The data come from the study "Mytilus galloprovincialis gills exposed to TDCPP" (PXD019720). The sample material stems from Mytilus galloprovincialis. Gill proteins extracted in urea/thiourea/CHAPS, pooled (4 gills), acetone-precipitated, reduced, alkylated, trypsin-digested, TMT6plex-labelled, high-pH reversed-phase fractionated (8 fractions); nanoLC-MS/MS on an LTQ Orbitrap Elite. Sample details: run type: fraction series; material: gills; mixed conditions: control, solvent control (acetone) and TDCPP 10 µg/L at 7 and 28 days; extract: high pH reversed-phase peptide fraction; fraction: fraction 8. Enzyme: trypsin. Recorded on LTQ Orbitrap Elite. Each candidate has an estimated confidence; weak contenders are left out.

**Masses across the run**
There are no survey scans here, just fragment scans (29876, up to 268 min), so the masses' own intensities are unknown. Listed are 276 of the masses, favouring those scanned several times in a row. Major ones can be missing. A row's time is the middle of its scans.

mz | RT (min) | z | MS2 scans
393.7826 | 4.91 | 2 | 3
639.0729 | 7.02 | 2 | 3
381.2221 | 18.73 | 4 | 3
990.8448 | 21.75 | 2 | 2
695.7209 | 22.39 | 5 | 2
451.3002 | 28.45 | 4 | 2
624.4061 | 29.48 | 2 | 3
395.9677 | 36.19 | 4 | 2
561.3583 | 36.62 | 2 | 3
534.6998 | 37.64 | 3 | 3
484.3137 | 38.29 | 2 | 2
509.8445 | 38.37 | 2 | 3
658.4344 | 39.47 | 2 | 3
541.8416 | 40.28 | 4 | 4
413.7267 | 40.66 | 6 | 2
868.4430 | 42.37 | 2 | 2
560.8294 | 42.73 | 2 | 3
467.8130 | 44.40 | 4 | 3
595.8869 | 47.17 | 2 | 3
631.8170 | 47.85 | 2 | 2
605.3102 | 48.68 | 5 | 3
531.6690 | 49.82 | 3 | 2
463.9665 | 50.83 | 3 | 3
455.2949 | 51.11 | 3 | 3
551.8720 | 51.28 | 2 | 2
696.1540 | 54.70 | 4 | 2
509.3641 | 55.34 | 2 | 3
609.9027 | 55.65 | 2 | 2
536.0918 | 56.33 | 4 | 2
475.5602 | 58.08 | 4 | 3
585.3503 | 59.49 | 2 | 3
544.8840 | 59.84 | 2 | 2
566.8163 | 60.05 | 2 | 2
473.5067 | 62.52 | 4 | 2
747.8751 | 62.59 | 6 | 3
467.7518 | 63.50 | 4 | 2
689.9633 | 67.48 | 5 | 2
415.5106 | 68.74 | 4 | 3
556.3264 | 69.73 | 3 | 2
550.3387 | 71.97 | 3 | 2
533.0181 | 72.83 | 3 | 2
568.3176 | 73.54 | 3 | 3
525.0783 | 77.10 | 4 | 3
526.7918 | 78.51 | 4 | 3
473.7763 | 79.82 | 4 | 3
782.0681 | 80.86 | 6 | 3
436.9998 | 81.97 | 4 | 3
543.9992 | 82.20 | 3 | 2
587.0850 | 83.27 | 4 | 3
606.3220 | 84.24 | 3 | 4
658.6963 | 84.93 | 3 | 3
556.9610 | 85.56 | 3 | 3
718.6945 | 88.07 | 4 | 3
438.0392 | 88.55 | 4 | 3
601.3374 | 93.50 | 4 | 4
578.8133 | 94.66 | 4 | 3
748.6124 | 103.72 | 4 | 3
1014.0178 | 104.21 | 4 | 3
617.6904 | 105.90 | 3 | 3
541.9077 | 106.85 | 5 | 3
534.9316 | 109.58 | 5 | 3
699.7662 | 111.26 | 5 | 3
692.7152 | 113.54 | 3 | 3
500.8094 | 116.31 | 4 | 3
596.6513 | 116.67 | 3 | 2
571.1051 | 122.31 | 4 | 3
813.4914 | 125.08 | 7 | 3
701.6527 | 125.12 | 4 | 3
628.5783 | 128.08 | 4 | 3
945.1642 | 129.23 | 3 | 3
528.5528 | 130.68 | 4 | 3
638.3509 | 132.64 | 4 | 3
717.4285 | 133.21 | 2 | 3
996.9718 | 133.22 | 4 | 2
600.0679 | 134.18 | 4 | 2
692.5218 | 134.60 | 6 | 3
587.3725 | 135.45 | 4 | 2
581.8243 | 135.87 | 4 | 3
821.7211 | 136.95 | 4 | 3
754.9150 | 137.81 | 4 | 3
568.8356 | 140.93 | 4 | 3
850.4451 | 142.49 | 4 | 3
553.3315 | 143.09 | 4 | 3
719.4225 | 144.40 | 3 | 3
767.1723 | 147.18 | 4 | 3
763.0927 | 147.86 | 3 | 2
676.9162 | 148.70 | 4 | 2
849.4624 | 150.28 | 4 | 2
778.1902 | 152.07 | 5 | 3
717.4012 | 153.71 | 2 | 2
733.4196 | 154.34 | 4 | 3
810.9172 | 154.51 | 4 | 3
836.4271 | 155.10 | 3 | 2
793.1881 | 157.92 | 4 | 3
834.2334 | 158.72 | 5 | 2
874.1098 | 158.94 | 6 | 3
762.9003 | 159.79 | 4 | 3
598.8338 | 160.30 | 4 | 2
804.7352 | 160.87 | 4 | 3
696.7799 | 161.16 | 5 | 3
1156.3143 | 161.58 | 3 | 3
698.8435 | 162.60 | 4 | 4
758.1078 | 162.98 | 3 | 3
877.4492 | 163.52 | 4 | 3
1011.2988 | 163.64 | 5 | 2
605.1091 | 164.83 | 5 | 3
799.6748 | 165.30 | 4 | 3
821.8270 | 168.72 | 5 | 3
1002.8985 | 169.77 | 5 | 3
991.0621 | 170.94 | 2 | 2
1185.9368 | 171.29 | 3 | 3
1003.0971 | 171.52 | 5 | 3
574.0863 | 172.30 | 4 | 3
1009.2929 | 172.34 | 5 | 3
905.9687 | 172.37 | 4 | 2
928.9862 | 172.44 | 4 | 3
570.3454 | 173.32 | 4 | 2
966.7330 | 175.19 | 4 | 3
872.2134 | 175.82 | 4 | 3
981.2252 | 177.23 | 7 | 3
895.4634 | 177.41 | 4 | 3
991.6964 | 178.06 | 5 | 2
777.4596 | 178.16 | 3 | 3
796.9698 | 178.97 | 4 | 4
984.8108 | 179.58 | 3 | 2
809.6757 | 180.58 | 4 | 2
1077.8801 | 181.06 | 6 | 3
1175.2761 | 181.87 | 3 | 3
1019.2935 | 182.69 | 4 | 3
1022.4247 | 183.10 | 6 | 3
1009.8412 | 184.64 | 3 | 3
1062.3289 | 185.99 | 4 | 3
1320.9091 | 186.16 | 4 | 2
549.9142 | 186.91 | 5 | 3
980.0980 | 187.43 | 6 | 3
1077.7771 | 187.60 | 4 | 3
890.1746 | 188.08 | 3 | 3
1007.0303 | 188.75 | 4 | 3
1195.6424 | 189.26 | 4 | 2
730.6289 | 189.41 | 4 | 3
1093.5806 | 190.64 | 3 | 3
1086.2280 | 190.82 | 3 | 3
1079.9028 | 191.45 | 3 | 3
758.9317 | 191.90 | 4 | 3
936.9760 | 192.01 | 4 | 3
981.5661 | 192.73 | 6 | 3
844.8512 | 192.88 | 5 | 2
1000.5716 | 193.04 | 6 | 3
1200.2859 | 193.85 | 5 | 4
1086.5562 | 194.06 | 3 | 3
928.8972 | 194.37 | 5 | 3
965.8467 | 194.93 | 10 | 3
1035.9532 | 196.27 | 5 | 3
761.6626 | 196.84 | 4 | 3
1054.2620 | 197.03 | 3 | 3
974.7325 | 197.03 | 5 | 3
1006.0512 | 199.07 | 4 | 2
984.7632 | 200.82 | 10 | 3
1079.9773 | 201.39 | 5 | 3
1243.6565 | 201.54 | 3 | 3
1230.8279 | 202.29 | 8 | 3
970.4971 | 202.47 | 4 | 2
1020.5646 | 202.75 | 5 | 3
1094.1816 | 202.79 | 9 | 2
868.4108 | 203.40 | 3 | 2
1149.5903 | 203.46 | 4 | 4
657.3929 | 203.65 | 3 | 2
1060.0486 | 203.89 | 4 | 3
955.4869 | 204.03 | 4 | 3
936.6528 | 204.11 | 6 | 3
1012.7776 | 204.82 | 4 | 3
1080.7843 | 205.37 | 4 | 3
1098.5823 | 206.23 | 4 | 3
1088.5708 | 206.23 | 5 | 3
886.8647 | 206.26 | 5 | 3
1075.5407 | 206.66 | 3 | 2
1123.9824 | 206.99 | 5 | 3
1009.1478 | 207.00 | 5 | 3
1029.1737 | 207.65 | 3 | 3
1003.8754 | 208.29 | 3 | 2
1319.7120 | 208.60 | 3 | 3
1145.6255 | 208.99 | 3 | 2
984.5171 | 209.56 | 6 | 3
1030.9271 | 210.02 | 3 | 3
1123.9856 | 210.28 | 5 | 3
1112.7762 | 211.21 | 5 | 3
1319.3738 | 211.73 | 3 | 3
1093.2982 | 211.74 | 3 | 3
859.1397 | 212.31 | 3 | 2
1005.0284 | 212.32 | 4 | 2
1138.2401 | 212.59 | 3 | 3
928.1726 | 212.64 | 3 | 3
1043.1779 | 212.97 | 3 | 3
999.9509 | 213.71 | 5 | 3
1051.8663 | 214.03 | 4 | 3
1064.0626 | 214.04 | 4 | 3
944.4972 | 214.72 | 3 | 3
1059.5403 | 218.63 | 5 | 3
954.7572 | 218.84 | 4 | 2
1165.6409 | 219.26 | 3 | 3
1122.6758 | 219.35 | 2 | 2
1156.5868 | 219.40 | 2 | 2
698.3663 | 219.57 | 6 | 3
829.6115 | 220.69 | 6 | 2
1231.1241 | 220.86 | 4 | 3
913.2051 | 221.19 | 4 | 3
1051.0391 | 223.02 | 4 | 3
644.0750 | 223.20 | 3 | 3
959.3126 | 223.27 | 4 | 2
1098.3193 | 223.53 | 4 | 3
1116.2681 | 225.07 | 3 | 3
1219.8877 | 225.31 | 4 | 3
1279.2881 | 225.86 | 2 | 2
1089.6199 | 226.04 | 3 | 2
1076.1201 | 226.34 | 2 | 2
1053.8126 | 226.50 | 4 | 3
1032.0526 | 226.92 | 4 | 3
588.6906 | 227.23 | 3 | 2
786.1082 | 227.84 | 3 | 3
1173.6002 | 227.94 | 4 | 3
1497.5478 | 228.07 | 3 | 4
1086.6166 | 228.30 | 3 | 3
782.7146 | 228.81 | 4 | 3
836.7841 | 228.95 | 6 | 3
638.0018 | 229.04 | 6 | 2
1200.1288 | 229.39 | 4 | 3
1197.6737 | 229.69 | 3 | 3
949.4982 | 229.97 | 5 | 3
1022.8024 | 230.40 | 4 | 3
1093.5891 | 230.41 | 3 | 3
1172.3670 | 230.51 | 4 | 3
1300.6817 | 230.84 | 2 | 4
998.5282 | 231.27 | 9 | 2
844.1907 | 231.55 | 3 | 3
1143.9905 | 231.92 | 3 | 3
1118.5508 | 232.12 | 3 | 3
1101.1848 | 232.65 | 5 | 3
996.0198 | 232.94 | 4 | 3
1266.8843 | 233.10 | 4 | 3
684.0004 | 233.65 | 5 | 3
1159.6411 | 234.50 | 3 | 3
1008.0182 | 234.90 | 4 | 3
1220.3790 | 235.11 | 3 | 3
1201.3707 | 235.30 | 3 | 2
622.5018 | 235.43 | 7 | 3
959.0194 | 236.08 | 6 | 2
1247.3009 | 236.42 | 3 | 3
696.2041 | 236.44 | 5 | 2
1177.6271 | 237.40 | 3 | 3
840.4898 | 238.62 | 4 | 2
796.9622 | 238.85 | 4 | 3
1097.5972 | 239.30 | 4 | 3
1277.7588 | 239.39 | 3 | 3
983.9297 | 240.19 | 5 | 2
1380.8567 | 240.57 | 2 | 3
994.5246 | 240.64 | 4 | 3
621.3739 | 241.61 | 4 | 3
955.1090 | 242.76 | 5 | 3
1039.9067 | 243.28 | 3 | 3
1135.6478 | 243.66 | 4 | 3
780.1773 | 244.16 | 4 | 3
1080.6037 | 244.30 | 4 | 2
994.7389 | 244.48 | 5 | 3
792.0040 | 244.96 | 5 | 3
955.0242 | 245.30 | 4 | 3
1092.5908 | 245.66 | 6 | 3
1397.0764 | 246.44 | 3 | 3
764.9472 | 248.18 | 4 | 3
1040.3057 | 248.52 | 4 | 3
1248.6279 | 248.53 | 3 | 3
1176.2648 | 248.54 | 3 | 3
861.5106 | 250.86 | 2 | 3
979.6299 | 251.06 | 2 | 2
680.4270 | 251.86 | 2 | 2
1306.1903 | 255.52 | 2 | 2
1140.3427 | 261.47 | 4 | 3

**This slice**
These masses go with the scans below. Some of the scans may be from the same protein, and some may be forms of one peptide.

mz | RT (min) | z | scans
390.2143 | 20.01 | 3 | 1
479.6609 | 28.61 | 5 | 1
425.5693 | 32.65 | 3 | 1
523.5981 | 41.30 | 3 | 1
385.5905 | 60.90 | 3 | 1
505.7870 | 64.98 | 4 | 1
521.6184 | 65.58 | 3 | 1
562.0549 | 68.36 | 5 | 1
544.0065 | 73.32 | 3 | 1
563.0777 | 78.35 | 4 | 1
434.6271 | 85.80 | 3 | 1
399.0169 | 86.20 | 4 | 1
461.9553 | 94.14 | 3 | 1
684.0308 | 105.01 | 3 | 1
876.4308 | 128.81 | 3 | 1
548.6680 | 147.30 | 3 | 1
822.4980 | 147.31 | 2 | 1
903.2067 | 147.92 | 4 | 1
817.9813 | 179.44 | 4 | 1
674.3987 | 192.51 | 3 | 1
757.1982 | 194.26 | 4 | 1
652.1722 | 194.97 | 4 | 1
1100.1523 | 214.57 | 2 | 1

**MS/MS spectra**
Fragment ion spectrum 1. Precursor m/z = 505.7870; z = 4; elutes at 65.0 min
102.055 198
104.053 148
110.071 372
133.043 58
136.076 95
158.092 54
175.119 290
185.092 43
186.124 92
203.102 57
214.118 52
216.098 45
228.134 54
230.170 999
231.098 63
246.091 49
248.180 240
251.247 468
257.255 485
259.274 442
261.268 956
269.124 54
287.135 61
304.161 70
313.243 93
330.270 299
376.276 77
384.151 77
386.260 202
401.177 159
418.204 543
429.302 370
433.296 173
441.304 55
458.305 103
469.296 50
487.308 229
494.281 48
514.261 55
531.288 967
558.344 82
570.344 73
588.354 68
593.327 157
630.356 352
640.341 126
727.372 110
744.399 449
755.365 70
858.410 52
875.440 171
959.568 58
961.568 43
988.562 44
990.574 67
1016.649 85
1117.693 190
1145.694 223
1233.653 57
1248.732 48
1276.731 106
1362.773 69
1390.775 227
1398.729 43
ID: AK(+229.16)EK(+229.16)TEMNVLNER - 99%
From: Uncharacterized protein (MGAL_10B077567, A0A8B6HIV7)
Peak labels: 102.06 -> imm E; 104.05 -> imm M; 158.09 -> y1-NH3; 175.12 -> y1; 230.17 -> whole tag; 287.14 -> y2-NH3; 304.16 -> y2; 401.18 -> y3-NH3; 418.20 -> y3; 429.30 -> b2; 458.31 -> b4^2+; 514.26 -> y4-NH3; 531.29 -> y4; 558.34 -> b3; 570.34 -> internal EK(+229.16)T-H2O; 588.35 -> internal EK(+229.16)T; 630.36 -> y5; 727.37 -> y6-NH3; 744.40 -> y6; 858.41 -> y7-NH3; 875.44 -> y7; 1016.65 -> b5; 1117.69 -> a6; 1145.69 -> b6; 1248.73 -> a7; 1276.73 -> b7; 1362.77 -> a8; 1390.78 -> b8

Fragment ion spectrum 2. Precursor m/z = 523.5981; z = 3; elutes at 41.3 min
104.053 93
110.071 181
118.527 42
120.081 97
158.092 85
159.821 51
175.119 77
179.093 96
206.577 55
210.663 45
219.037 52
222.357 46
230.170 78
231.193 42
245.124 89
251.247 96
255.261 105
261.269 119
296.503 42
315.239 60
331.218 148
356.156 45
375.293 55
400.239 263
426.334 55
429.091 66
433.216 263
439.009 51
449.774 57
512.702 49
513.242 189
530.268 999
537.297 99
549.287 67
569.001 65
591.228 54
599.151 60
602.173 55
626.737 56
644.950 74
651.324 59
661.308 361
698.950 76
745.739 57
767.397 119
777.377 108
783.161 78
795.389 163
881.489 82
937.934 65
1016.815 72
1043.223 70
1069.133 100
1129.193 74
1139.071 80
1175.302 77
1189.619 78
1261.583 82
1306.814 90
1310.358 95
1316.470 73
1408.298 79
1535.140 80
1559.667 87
ID: (+229.16)-TS(-18.01)HGGGSIMPGGGSR - 55%; (+229.16)-TSHGGGS(-18.01)IMPGGGSR - 30%
These differ only in where the modification sits.
From: Uncharacterized protein (MGAL_10B077567, A0A8B6HIV7)
Peak labels (best match): 104.05 -> imm M; 110.07 -> imm H; 158.09 -> y1-NH3; 175.12 -> y1; 230.17 -> whole tag; 245.12 -> y2-NH3; 331.22 -> b1; 356.16 -> internal PGGGS; 400.24 -> b2; 433.22 -> y5; 513.24 -> y6-NH3; 530.27 -> y6; 537.30 -> b3; 661.31 -> y7; 767.40 -> a7; 777.38 -> b7-H2O; 795.39 -> b7

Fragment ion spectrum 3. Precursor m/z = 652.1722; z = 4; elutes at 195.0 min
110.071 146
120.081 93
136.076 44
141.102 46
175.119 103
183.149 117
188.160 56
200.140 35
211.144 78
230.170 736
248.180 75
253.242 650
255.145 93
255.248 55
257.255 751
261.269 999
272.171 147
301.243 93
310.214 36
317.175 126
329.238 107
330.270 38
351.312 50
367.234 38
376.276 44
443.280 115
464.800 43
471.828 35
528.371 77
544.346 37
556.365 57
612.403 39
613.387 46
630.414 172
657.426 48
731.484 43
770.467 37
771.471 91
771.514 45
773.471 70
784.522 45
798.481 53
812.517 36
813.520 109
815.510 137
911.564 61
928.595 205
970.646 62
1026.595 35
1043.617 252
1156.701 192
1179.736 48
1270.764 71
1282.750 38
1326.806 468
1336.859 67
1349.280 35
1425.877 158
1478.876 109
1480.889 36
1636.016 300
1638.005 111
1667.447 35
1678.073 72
ID: (+229.16)-VNLGK(+229.16)PLVGILDLWK(+229.16)PR - 90%
From: Mucosa-associated lymphoid tissue lymphoma translocation protein 1 (MGAL_10B092180A, A0A8B6GL08)
Peak labels: 175.12 -> y1; 230.17 -> whole tag; 255.15 -> y2-NH3; 272.17 -> y2; 301.24 -> a1; 310.21 -> internal PLV; 329.24 -> b1; 367.23 -> internal PLVG; 443.28 -> b2; 464.80 -> y5^2+; 528.37 -> a3; 556.37 -> b3; 612.40 -> y3-NH3; 613.39 -> b4; 657.43 -> internal LWK(+229.16); 798.48 -> y4-NH3; 815.51 -> y4; 911.56 -> y5-NH3; 928.60 -> y5; 970.65 -> b5; 1026.60 -> y6-NH3; 1043.62 -> y6; 1156.70 -> y7; 1326.81 -> y9; 1336.86 -> b9; 1425.88 -> y10; 1636.02 -> y12; 1678.07 -> b12

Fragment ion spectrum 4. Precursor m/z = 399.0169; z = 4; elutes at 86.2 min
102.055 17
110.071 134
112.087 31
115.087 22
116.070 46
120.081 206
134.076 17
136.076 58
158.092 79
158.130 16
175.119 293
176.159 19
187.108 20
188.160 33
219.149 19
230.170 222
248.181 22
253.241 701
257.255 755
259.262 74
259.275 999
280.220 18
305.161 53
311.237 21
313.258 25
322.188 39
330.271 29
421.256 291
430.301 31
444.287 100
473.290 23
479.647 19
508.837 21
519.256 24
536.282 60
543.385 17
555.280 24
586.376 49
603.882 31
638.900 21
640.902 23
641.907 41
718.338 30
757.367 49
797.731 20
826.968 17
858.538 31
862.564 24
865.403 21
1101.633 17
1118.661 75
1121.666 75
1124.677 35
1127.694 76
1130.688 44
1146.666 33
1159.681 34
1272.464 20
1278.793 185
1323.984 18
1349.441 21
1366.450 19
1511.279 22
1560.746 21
ID: (+229.16)-K(+229.16)LK(+229.16)DVFR - 99%
From: RRM domain-containing protein (MGAL_10B088761, A0A8B6H7K9)
Peak labels: 112.09 -> imm R-NH3; 120.08 -> imm F; 158.09 -> y1-NH3; 175.12 -> y1; 230.17 -> whole tag; 305.16 -> y2-NH3; 322.19 -> y2; 421.26 -> y3; 519.26 -> y4-NH3; 536.28 -> y4

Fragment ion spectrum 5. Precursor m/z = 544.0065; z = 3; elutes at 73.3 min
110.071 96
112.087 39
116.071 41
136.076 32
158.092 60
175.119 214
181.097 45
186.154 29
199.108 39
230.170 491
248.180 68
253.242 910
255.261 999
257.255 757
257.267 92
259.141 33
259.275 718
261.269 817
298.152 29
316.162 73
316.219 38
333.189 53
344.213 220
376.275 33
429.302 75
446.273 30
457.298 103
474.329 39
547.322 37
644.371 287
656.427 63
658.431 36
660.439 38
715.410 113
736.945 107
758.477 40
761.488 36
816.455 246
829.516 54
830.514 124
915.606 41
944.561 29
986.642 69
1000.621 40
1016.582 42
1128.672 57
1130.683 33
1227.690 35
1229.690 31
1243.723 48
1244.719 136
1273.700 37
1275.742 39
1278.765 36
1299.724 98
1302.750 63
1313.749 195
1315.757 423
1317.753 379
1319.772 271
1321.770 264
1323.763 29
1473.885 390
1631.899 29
ID: (+229.16)-NIK(+229.16)TAPTIGTR - 99%
From: Uncharacterized protein (MGAL_10B077567, A0A8B6HIV7)
Peak labels: 112.09 -> imm R-NH3; 158.09 -> y1-NH3; 175.12 -> y1; 230.17 -> whole tag; 259.14 -> y2-NH3; 316.16 -> y3-NH3; 316.22 -> a1; 333.19 -> y3; 344.21 -> b1; 429.30 -> a2; 446.27 -> y4; 457.30 -> b2; 547.32 -> y5; 644.37 -> y6; 715.41 -> y7; 816.46 -> y8; 915.61 -> b4; 986.64 -> b5

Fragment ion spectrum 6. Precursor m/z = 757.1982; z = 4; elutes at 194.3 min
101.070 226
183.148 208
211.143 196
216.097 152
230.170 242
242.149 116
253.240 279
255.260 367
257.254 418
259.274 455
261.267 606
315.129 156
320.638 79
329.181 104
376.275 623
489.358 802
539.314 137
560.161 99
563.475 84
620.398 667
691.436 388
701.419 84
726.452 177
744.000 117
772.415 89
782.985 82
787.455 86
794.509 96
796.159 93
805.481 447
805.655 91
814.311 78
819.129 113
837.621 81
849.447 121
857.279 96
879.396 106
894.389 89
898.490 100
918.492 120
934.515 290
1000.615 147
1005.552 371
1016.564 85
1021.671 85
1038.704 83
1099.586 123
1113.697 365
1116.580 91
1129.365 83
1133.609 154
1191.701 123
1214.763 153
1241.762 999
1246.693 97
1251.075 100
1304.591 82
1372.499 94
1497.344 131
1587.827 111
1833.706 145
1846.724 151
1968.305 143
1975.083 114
ID: (+229.16)-GK(+229.16)LNELQPLISQLQAENAMLK(+229.16) - 99%
From: Uncharacterized protein (MGAL_10B077567, A0A8B6HIV7)
Peak labels: 101.07 -> imm Q; 183.15 -> internal PL-CO; 211.14 -> internal PL; 216.10 -> internal SQ; 230.17 -> whole tag; 242.15 -> internal LQ; 315.13 -> internal AEN; 329.18 -> internal ISQ; 376.28 -> y1; 489.36 -> y2; 539.31 -> internal PLISQ; 620.40 -> y3; 691.44 -> y4; 726.45 -> b9^2+; 782.99 -> b10^2+; 805.48 -> y5; 934.52 -> y6; 1000.62 -> b5; 1005.55 -> y7; 1113.70 -> b6; 1116.58 -> y8-NH3; 1133.61 -> y8; 1241.76 -> b7; 1246.69 -> y9

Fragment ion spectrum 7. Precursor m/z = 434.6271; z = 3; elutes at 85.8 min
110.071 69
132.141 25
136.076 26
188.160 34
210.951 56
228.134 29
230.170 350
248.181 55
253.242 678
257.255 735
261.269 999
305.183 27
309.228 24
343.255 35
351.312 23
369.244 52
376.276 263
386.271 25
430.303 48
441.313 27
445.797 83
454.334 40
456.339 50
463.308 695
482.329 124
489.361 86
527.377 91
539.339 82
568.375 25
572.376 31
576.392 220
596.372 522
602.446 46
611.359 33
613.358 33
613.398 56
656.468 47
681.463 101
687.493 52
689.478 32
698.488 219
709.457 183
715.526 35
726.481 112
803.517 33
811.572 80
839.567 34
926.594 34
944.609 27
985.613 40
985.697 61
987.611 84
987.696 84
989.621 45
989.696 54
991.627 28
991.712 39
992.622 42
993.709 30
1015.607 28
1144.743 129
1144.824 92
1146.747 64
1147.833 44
ID: (+229.16)-RINLISK(+229.16) - 98%
From: RRM domain-containing protein (MGAL_10B088761, A0A8B6H7K9)
Peak labels: 230.17 -> whole tag; 376.28 -> y1; 386.27 -> b1; 463.31 -> y2; 482.33 -> b2-NH3; 576.39 -> y3; 596.37 -> b3-NH3; 613.40 -> b3; 689.48 -> y4; 698.49 -> a4; 709.46 -> b4-NH3; 726.48 -> b4; 803.52 -> y5; 811.57 -> a5; 839.57 -> b5; 926.59 -> b6

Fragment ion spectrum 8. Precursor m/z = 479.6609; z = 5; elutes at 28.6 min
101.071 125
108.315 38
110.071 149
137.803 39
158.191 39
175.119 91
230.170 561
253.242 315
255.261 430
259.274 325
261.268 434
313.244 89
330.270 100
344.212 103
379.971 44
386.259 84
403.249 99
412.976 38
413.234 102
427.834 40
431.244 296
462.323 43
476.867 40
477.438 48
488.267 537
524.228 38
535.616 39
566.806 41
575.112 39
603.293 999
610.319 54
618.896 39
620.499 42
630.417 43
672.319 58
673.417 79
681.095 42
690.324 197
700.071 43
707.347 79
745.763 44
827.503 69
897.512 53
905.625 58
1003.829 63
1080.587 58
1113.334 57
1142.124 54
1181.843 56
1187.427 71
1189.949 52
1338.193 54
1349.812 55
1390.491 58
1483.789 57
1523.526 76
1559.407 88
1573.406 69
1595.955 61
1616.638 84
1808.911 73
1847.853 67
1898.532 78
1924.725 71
ID: (+229.16)-GGSGDSQK(+229.16)SSMSHASK(+229.16)R - 99%
From: Uncharacterized protein (MGAL_10B077567, A0A8B6HIV7)
Peak labels: 101.07 -> imm Q; 110.07 -> imm H; 175.12 -> y1; 230.17 -> whole tag; 344.21 -> b2; 403.25 -> a3; 413.23 -> b3-H2O; 431.24 -> b3; 488.27 -> b4; 566.81 -> y8^2+; 603.29 -> b5; 610.32 -> y9^2+; 672.32 -> b6-H2O; 673.42 -> y4-NH3; 690.32 -> b6; 827.50 -> y5; 897.51 -> y6-NH3

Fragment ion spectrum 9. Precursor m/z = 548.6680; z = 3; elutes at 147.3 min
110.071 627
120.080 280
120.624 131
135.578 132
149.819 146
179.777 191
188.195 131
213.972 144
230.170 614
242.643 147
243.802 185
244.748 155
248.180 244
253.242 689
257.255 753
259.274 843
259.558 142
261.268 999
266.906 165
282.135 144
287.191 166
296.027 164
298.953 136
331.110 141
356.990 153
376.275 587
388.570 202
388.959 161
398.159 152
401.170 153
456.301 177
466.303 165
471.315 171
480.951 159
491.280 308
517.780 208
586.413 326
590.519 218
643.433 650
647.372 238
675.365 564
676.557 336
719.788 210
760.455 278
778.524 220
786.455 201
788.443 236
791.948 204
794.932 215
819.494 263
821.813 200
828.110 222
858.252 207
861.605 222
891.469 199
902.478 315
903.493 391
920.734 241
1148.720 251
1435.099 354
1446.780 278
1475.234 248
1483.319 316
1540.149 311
ID: (+229.16)-GFGPSINVGPLK(+229.16) - 99%
From: Fibrillin 1 (MGAL_10B012174, A0A8B6BVV5)
Peak labels: 120.08 -> imm F; 230.17 -> whole tag; 287.19 -> b1; 376.28 -> y1; 491.28 -> b3; 586.41 -> y3; 643.43 -> y4; 647.37 -> a5; 675.37 -> b5; 760.46 -> a6; 788.44 -> b6

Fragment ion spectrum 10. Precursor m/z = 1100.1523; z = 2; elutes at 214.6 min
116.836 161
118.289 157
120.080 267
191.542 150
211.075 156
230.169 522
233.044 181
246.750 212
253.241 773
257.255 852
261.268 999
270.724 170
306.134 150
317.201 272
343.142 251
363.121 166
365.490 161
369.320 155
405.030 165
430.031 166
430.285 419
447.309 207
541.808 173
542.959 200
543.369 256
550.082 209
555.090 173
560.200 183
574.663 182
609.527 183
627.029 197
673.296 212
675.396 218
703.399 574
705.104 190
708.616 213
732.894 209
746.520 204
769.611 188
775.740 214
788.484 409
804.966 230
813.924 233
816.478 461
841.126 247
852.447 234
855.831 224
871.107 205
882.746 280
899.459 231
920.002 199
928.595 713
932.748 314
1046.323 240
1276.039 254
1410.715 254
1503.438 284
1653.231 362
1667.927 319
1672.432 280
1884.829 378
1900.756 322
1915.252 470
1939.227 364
ID: (+229.16)-SLIC(+57.02)LPMNLPGITIAK(+229.16) - 90%
From: Citronellyl-CoA dehydrogenase (MGAL_10B019833, A0A8B6DIA7)
Peak labels: 230.17 -> whole tag; 317.20 -> b1; 430.29 -> b2; 447.31 -> y2; 543.37 -> b3; 703.40 -> b4; 788.48 -> a5; 816.48 -> b5; 928.60 -> y7

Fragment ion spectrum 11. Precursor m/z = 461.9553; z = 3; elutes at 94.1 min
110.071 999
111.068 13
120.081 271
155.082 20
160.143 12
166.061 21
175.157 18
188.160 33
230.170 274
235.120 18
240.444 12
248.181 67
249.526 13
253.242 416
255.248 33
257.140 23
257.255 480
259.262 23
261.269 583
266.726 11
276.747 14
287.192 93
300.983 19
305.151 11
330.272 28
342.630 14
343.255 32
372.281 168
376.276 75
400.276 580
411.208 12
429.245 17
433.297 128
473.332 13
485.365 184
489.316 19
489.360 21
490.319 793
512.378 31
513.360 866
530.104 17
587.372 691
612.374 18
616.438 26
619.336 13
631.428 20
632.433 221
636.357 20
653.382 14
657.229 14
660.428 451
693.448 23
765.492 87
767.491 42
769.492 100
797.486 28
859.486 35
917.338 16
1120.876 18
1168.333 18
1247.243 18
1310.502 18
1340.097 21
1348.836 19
ID: (+229.16)-GLIFHPGGK(+229.16) - 99%
From: Lissencephaly-1 homolog (MGAL_10B066324, A0A8B6GU85)
Peak labels: 110.07 -> imm H; 120.08 -> imm F; 155.08 -> internal PG; 230.17 -> whole tag; 235.12 -> internal HP; 287.19 -> b1; 372.28 -> a2; 376.28 -> y1; 400.28 -> b2; 433.30 -> y2; 485.37 -> a3; 490.32 -> y3; 513.36 -> b3; 587.37 -> y4; 632.43 -> a4; 660.43 -> b4; 769.49 -> a5; 797.49 -> b5

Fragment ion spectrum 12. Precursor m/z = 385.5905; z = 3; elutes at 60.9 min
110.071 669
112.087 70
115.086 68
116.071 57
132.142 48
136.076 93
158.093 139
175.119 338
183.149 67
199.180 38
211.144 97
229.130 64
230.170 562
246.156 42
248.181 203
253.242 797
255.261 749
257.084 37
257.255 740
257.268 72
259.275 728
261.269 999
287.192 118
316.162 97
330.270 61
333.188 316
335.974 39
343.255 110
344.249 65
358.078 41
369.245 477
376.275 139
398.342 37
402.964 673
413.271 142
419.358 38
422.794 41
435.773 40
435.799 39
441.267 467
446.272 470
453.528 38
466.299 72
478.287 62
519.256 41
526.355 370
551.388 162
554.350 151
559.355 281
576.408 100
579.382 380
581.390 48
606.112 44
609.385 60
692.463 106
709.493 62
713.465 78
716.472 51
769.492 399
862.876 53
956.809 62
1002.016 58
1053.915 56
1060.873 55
ID: (+229.16)-RPLIISAR - 98%
From: Chitinase (MGAL_10B063734, A0A8B6EWU9)
Peak labels: 112.09 -> imm R-NH3; 158.09 -> y1-NH3; 175.12 -> y1; 229.13 -> y2-NH3; 230.17 -> whole tag; 246.16 -> y2; 316.16 -> y3-NH3; 333.19 -> y3; 446.27 -> y4; 466.30 -> b2-NH3; 559.36 -> y5; 579.38 -> b3-NH3; 692.46 -> b4-NH3; 709.49 -> b4; 769.49 -> y7

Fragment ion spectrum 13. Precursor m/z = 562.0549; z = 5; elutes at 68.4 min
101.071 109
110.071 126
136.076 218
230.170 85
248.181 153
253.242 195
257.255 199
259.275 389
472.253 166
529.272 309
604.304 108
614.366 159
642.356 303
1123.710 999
ID: SRLDGLQAQYDDEC(+57.02)REHESDVQR - 60%
From: Uncharacterized protein (MGAL_10B077567, A0A8B6HIV7), if the peptide is right
Peak labels: 101.07 -> imm Q; 110.07 -> imm H; 136.08 -> imm Y; 472.25 -> b4; 529.27 -> b5; 604.30 -> y5; 614.37 -> a6; 642.36 -> b6

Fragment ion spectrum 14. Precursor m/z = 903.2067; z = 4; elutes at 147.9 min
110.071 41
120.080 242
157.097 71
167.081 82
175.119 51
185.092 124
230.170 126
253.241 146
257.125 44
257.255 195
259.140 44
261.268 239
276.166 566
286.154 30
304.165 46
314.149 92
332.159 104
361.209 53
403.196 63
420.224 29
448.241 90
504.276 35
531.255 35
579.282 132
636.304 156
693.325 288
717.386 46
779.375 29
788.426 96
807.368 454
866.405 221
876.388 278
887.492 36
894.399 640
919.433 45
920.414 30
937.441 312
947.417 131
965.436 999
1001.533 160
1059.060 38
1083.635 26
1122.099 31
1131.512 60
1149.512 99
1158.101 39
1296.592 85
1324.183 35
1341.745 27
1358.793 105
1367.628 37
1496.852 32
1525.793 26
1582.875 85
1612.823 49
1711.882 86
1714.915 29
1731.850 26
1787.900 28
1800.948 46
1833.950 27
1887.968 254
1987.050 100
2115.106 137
ID: (+229.16)-MSMGGNSAPSFAQGAVSSMSHK(+229.16)NVANVLDTR - 99%
From: Uncharacterized protein (MGAL_10B077567, A0A8B6HIV7)
Peak labels: 110.07 -> imm H; 120.08 -> imm F; 157.10 -> internal PS-CO; 167.08 -> internal PS-H2O; 175.12 -> y1; 185.09 -> internal PS; 230.17 -> whole tag; 257.13 -> internal AQG; 259.14 -> y2-NH3; 276.17 -> y2; 314.15 -> internal PSF-H2O; 332.16 -> internal PSF; 361.21 -> b1; 403.20 -> internal APSF; 448.24 -> b2; 504.28 -> y4; 531.26 -> internal PSFAQ; 579.28 -> b3; 636.30 -> b4; 693.33 -> b5; 717.39 -> y6; 779.38 -> a6; 788.43 -> y7; 807.37 -> b6; 866.41 -> a7; 876.39 -> b7-H2O; 887.49 -> y8; 894.40 -> b7; 937.44 -> a8; 947.42 -> b8-H2O; 965.44 -> b8; 1001.53 -> y9; 1131.51 -> b10-H2O; 1149.51 -> b10; 1296.59 -> b11; 1358.79 -> y10; 1367.63 -> b12; 1582.88 -> y12; 1800.95 -> y14; 1987.05 -> y16; 2115.11 -> y18

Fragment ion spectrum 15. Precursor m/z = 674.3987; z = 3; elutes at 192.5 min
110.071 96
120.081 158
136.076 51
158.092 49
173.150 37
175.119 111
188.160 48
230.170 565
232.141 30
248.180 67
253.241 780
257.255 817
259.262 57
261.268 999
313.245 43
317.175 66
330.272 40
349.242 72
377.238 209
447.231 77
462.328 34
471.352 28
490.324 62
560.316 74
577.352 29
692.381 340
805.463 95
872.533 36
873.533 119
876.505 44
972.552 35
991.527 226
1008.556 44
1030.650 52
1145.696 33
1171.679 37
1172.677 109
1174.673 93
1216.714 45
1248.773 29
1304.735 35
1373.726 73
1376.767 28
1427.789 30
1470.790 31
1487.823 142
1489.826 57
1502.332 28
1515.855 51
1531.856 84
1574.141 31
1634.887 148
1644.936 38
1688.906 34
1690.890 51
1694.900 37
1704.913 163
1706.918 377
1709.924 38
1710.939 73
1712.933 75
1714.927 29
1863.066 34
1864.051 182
ID: (+229.16)-FISDLADK(+229.16)LISQGR - 99%
From: Spectrin beta (MGAL_10B013997, A0A8B6ERW8)
Peak labels: 120.08 -> imm F; 158.09 -> y1-NH3; 175.12 -> y1; 230.17 -> whole tag; 232.14 -> y2; 349.24 -> a1; 377.24 -> b1; 447.23 -> y4; 462.33 -> a2; 490.32 -> b2; 560.32 -> y5; 577.35 -> b3; 692.38 -> b4; 805.46 -> b5; 876.51 -> b6; 991.53 -> b7; 1030.65 -> y7; 1145.70 -> y8; 1216.71 -> y9; 1427.79 -> y11-NH3; 1531.86 -> y12; 1644.94 -> y13

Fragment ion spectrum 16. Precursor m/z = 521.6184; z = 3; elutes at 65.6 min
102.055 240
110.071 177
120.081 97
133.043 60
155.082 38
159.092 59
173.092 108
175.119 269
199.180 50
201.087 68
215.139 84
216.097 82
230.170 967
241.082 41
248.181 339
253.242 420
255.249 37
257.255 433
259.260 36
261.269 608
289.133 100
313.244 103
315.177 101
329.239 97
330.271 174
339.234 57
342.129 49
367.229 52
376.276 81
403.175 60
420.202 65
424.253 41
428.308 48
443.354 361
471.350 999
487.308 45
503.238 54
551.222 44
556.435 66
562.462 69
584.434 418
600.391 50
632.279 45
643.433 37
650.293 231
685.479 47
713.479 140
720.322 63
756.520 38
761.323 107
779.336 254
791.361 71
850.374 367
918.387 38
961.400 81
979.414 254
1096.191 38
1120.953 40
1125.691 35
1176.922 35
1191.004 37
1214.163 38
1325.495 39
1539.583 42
ID: K(+229.16)LLEAEETNMR - 98%
From: Uncharacterized protein (MGAL_10B077567, A0A8B6HIV7)
Peak labels: 102.06 -> imm E; 173.09 -> internal EA-CO; 175.12 -> y1; 201.09 -> internal EA; 216.10 -> internal TN; 230.17 -> whole tag; 289.13 -> y2-NH3; 330.27 -> a1; 403.18 -> y3-NH3; 420.20 -> y3; 443.35 -> a2; 471.35 -> b2; 503.24 -> y4-H2O; 556.44 -> a3; 584.43 -> b3; 632.28 -> y5-H2O; 650.29 -> y5; 685.48 -> a4; 713.48 -> b4; 761.32 -> y6-H2O; 779.34 -> y6; 850.37 -> y7; 961.40 -> y8-H2O; 979.41 -> y8

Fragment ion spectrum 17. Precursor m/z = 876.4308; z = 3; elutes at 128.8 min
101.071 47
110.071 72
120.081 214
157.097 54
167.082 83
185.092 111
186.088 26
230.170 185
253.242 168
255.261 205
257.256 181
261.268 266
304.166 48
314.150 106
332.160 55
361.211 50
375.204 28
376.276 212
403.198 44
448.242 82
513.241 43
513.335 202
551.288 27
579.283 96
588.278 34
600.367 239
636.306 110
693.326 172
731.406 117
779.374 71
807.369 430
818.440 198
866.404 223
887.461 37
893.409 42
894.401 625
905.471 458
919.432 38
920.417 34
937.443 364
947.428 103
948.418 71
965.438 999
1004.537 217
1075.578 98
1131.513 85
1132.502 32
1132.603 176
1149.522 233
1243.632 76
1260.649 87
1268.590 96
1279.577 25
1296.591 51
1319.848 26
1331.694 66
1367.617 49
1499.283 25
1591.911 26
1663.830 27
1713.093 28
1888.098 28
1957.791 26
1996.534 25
Compared with scan 14, the neutral mass is about 982.53 Da lighter. The peaks in common include that scan's b4, b5, b6, b7, b8, b10, b11 and b12. Shifted by that mass: that scan's y10 to 376.28 (y1 here), y14 to 818.44 (y5 here), y16 to 1004.54 (y7 here), y18 to 1132.60 (y9 here).
ID: (+229.16)-MSMGGNSAPSFAQGAVSSMSHK(+229.16) - 99%
From: Uncharacterized protein (MGAL_10B077567, A0A8B6HIV7)
Peak labels: 101.07 -> imm Q; 110.07 -> imm H; 120.08 -> imm F; 157.10 -> internal PS-CO; 167.08 -> internal PS-H2O; 185.09 -> internal PS; 186.09 -> internal QG; 230.17 -> whole tag; 314.15 -> internal PSF-H2O; 332.16 -> internal PSF; 361.21 -> b1; 376.28 -> y1; 403.20 -> internal APSF; 448.24 -> b2; 513.34 -> y2; 551.29 -> a3; 579.28 -> b3; 588.28 -> internal PSFAQG; 600.37 -> y3; 636.31 -> b4; 693.33 -> b5; 731.41 -> y4; 779.37 -> a6; 807.37 -> b6; 818.44 -> y5; 866.40 -> a7; 887.46 -> y6-H2O; 894.40 -> b7; 905.47 -> y6; 937.44 -> a8; 947.43 -> b8-H2O; 948.42 -> b8-NH3; 965.44 -> b8; 1004.54 -> y7; 1075.58 -> y8; 1131.51 -> b10-H2O; 1132.50 -> b10-NH3; 1132.60 -> y9; 1149.52 -> b10; 1243.63 -> y10-NH3; 1260.65 -> y10; 1268.59 -> a11; 1296.59 -> b11; 1331.69 -> y11; 1367.62 -> b12

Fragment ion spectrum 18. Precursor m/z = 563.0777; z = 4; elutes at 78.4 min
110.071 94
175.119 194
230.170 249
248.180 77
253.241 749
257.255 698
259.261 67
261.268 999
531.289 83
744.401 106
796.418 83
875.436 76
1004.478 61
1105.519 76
Against scan 1, the neutral mass is about 229.16 Da heavier. Shared peaks include scan 1's y1, y4, y6 and y7.
ID: (+229.16)-AK(+229.16)EK(+229.16)TEMNVLNER - 99%
From: Uncharacterized protein (MGAL_10B077567, A0A8B6HIV7)
Peak labels: 175.12 -> y1; 230.17 -> whole tag; 531.29 -> y4; 744.40 -> y6; 796.42 -> y11^2+; 875.44 -> y7; 1004.48 -> y8; 1105.52 -> y9

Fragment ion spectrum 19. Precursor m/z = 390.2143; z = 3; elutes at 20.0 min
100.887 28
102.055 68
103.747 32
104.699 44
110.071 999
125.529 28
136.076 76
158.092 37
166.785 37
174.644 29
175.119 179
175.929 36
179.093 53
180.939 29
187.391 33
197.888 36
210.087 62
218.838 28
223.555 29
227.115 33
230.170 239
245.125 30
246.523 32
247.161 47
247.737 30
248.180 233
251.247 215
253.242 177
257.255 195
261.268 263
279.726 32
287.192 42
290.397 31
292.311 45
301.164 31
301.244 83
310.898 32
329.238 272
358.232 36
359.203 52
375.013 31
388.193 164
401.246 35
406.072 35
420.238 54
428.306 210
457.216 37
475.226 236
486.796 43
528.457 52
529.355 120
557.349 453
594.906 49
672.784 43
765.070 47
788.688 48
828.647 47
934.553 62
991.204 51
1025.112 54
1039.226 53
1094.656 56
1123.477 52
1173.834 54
ID: (+229.16)-VVEHSSGS(-18.01)R - 65%; (+229.16)-VVEHSS(-18.01)GSR - 20%
These differ only in where the modification sits.
From: Uncharacterized protein (MGAL_10B077567, A0A8B6HIV7)
Peak labels (best match): 102.06 -> imm E; 110.07 -> imm H; 158.09 -> y1-NH3; 175.12 -> y1; 227.12 -> y2-NH3; 230.17 -> whole tag; 301.16 -> y3; 301.24 -> a1; 329.24 -> b1; 388.19 -> y4; 428.31 -> b2; 457.22 -> y5-H2O; 475.23 -> y5; 529.36 -> a3; 557.35 -> b3

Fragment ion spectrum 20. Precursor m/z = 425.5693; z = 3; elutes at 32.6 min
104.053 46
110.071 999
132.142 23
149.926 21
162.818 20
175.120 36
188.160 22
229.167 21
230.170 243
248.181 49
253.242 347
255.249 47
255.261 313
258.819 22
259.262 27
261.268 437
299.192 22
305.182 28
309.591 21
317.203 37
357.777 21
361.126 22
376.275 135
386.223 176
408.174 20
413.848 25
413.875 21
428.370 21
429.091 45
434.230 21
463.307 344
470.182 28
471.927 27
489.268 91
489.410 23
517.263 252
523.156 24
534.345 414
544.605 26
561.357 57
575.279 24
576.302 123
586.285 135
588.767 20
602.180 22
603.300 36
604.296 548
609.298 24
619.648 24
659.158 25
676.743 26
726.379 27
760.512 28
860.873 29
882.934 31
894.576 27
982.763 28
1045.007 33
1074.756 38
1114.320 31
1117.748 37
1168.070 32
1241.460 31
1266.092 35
ID: (+229.16)-SS(-18.01)MSHASK(+229.16) - 65%; (+229.16)-S(-18.01)SMSHASK(+229.16) - 15%; (+229.16)-SSMS(-18.01)HASK(+229.16) - 10%
These differ only in where the modification sits.
From: Uncharacterized protein (MGAL_10B077567, A0A8B6HIV7)
Peak labels (best match): 104.05 -> imm M; 110.07 -> imm H; 230.17 -> whole tag; 317.20 -> b1; 376.28 -> y1; 386.22 -> b2; 463.31 -> y2; 489.27 -> a3; 517.26 -> b3; 534.35 -> y3; 576.30 -> a4; 586.29 -> b4-H2O; 604.30 -> b4

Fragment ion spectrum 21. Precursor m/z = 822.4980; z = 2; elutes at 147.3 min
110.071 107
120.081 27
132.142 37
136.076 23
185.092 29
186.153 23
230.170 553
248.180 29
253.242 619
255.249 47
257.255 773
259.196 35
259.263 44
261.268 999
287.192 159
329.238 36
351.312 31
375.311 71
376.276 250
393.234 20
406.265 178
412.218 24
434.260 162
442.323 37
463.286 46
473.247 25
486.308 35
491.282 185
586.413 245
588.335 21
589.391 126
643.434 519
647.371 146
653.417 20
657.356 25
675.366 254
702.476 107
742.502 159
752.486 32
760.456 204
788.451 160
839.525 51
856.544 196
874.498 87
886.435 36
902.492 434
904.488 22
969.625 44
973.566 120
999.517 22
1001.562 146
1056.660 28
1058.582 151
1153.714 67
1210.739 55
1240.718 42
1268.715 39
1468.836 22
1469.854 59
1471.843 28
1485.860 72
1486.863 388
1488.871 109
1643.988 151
Same neutral mass as scan 9, at another charge and at about the same time. Recurring here: that scan's b1, b3, b5, b6, y1, y3 and y4.
ID: (+229.16)-GFGPSINVGPLK(+229.16) - 99%
From: Fibrillin 1 (MGAL_10B012174, A0A8B6BVV5)
Peak labels: 120.08 -> imm F; 185.09 -> internal PS; 230.17 -> whole tag; 259.20 -> a1; 287.19 -> b1; 376.28 -> y1; 406.27 -> a2; 412.22 -> internal PSIN; 434.26 -> b2; 463.29 -> a3; 491.28 -> b3; 586.41 -> y3; 588.34 -> b4; 643.43 -> y4; 647.37 -> a5; 657.36 -> b5-H2O; 675.37 -> b5; 742.50 -> y5; 760.46 -> a6; 788.45 -> b6; 839.53 -> y6-NH3; 856.54 -> y6; 874.50 -> a7; 902.49 -> b7; 969.63 -> y7; 973.57 -> a8; 1001.56 -> b8; 1056.66 -> y8; 1058.58 -> b9; 1153.71 -> y9; 1210.74 -> y10; 1240.72 -> a11; 1268.72 -> b11; 1643.99 -> precursor

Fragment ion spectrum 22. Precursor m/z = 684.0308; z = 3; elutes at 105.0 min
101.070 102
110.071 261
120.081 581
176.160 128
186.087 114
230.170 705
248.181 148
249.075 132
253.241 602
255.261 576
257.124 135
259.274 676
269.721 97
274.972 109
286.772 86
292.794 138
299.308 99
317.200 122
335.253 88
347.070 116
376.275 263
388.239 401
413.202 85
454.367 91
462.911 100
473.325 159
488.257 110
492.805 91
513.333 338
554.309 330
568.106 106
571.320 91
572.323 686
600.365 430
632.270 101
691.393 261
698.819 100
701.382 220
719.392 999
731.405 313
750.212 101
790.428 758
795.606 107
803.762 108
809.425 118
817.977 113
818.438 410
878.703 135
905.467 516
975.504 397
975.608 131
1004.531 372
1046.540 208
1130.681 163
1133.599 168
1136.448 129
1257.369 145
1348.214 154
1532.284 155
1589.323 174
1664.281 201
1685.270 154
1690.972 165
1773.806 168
Against scan 17, the neutral mass is about 577.20 Da lighter. Recurring here: scan 17's y1, y2, y3, y4, y5, y6 and y7. Shifted by that mass: scan 17's b7 to 317.20 (b1 here), b8 to 388.24 (b2 here), b10 to 572.32 (b4 here), b11 to 719.39 (b5 here), b12 to 790.43 (b6 here).
ID: (+229.16)-SAPSFAQGAVSSMSHK(+229.16) - 99%
From: Uncharacterized protein (MGAL_10B077567, A0A8B6HIV7)
Peak labels: 101.07 -> imm Q; 110.07 -> imm H; 120.08 -> imm F; 186.09 -> internal QG; 230.17 -> whole tag; 257.12 -> internal AQG; 317.20 -> b1; 376.28 -> y1; 388.24 -> b2; 513.33 -> y2; 554.31 -> b4-H2O; 572.32 -> b4; 600.37 -> y3; 691.39 -> a5; 701.38 -> b5-H2O; 719.39 -> b5; 731.41 -> y4; 790.43 -> b6; 818.44 -> y5; 905.47 -> y6; 975.50 -> b8; 1004.53 -> y7; 1046.54 -> b9

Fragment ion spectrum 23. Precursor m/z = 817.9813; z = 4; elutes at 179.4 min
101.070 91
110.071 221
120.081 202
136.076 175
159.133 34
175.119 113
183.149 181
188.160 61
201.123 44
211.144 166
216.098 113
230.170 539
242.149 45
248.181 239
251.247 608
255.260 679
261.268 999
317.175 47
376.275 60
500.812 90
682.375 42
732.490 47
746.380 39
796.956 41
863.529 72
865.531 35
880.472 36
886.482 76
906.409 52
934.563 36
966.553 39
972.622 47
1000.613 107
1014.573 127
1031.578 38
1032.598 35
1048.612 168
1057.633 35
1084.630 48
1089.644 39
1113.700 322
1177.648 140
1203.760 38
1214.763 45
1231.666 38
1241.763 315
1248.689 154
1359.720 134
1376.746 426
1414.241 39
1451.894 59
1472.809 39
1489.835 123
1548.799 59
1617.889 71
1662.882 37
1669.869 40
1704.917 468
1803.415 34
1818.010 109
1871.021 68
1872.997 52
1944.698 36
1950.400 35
Relative to scan 6, this peptide measures about 243.13 Da heavier. Shared peaks include scan 6's b5, b6 and b7. Moved by the same mass: that scan's y2 to 732.49 (y4 here), y3 to 863.53 (y5 here), y4 to 934.56 (y6 here), y5 to 1048.61 (y7 here), y6 to 1177.65 (y8 here).
ID: (+229.16)-GK(+229.16)LNELQPLISQLQAENAMLK(+229.16)SR - 99%
From: Uncharacterized protein (MGAL_10B077567, A0A8B6HIV7)
Peak labels: 101.07 -> imm Q; 175.12 -> y1; 230.17 -> whole tag; 500.81 -> b5^2+; 732.49 -> y4; 863.53 -> y5; 934.56 -> y6; 972.62 -> a5; 1000.61 -> b5; 1014.57 -> y16^2+; 1031.58 -> y7-NH3; 1048.61 -> y7; 1113.70 -> b6; 1177.65 -> y8; 1231.67 -> y9-NH3; 1241.76 -> b7; 1248.69 -> y9; 1359.72 -> y10-NH3; 1376.75 -> y10; 1451.89 -> b9; 1472.81 -> y11-NH3; 1489.84 -> y11; 1617.89 -> y12; 1704.92 -> y13; 1818.01 -> y14

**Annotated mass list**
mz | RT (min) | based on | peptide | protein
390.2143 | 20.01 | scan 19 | (+229.16)-VVEHSSGS(-18.01)R (site uncertain) | Uncharacterized protein (A0A8B6HIV7)
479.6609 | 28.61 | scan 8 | (+229.16)-GGSGDSQK(+229.16)SSMSHASK(+229.16)R | Uncharacterized protein (A0A8B6HIV7)
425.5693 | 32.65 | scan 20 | (+229.16)-SS(-18.01)MSHASK(+229.16) (site uncertain) | Uncharacterized protein (A0A8B6HIV7)
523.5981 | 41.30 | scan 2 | (+229.16)-TS(-18.01)HGGGSIMPGGGSR (site uncertain) | Uncharacterized protein (A0A8B6HIV7)
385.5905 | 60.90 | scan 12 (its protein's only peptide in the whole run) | (+229.16)-RPLIISAR | Chitinase (A0A8B6EWU9) (rests on one peptide)
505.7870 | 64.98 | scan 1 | AK(+229.16)EK(+229.16)TEMNVLNER | Uncharacterized protein (A0A8B6HIV7)
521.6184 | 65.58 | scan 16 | K(+229.16)LLEAEETNMR | Uncharacterized protein (A0A8B6HIV7)
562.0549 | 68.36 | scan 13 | SRLDGLQAQYDDEC(+57.02)REHESDVQR (uncertain) | Uncharacterized protein (A0A8B6HIV7), if the peptide is right
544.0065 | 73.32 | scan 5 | (+229.16)-NIK(+229.16)TAPTIGTR | Uncharacterized protein (A0A8B6HIV7)
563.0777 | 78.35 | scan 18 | (+229.16)-AK(+229.16)EK(+229.16)TEMNVLNER | Uncharacterized protein (A0A8B6HIV7)
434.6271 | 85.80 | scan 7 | (+229.16)-RINLISK(+229.16) | RRM domain-containing protein (A0A8B6H7K9)
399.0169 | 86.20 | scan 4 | (+229.16)-K(+229.16)LK(+229.16)DVFR | RRM domain-containing protein (A0A8B6H7K9)
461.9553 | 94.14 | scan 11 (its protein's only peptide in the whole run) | (+229.16)-GLIFHPGGK(+229.16) | Lissencephaly-1 homolog (A0A8B6GU85) (rests on one peptide)
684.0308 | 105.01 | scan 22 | (+229.16)-SAPSFAQGAVSSMSHK(+229.16) | Uncharacterized protein (A0A8B6HIV7)
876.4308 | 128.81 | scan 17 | (+229.16)-MSMGGNSAPSFAQGAVSSMSHK(+229.16) | Uncharacterized protein (A0A8B6HIV7)
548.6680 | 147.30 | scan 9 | (+229.16)-GFGPSINVGPLK(+229.16) | Fibrillin 1 (A0A8B6BVV5)
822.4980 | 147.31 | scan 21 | (+229.16)-GFGPSINVGPLK(+229.16) | Fibrillin 1 (A0A8B6BVV5)
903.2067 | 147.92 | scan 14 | (+229.16)-MSMGGNSAPSFAQGAVSSMSHK(+229.16)NVANVLDTR | Uncharacterized protein (A0A8B6HIV7)
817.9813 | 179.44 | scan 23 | (+229.16)-GK(+229.16)LNELQPLISQLQAENAMLK(+229.16)SR | Uncharacterized protein (A0A8B6HIV7)
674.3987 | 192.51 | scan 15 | (+229.16)-FISDLADK(+229.16)LISQGR | Spectrin beta (A0A8B6ERW8)
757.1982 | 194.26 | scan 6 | (+229.16)-GK(+229.16)LNELQPLISQLQAENAMLK(+229.16) | Uncharacterized protein (A0A8B6HIV7)
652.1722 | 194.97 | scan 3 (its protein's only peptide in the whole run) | (+229.16)-VNLGK(+229.16)PLVGILDLWK(+229.16)PR | Mucosa-associated lymphoid tissue lymphoma translocation protein 1 (A0A8B6GL08) (rests on one peptide)
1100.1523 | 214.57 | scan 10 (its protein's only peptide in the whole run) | (+229.16)-SLIC(+57.02)LPMNLPGITIAK(+229.16) | Citronellyl-CoA dehydrogenase (A0A8B6DIA7) (rests on one peptide)

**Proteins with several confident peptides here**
- Scans 1, 2, 5, 6, 8, 14, 16, 17, 18, 19, 20, 22 and 23: 12 peptides of Uncharacterized protein (MGAL_10B077567, A0A8B6HIV7). These scans cover residues 11-21, 28-42, 48-91, 344-366, 425-435, 437-445 and 460-476 of its 590 residues. Scan 13 may belong here too.
- Scans 4 and 7: 2 peptides of RRM domain-containing protein (MGAL_10B088761, A0A8B6H7K9). These scans cover residues 65-71 and 214-220 of its 624 residues.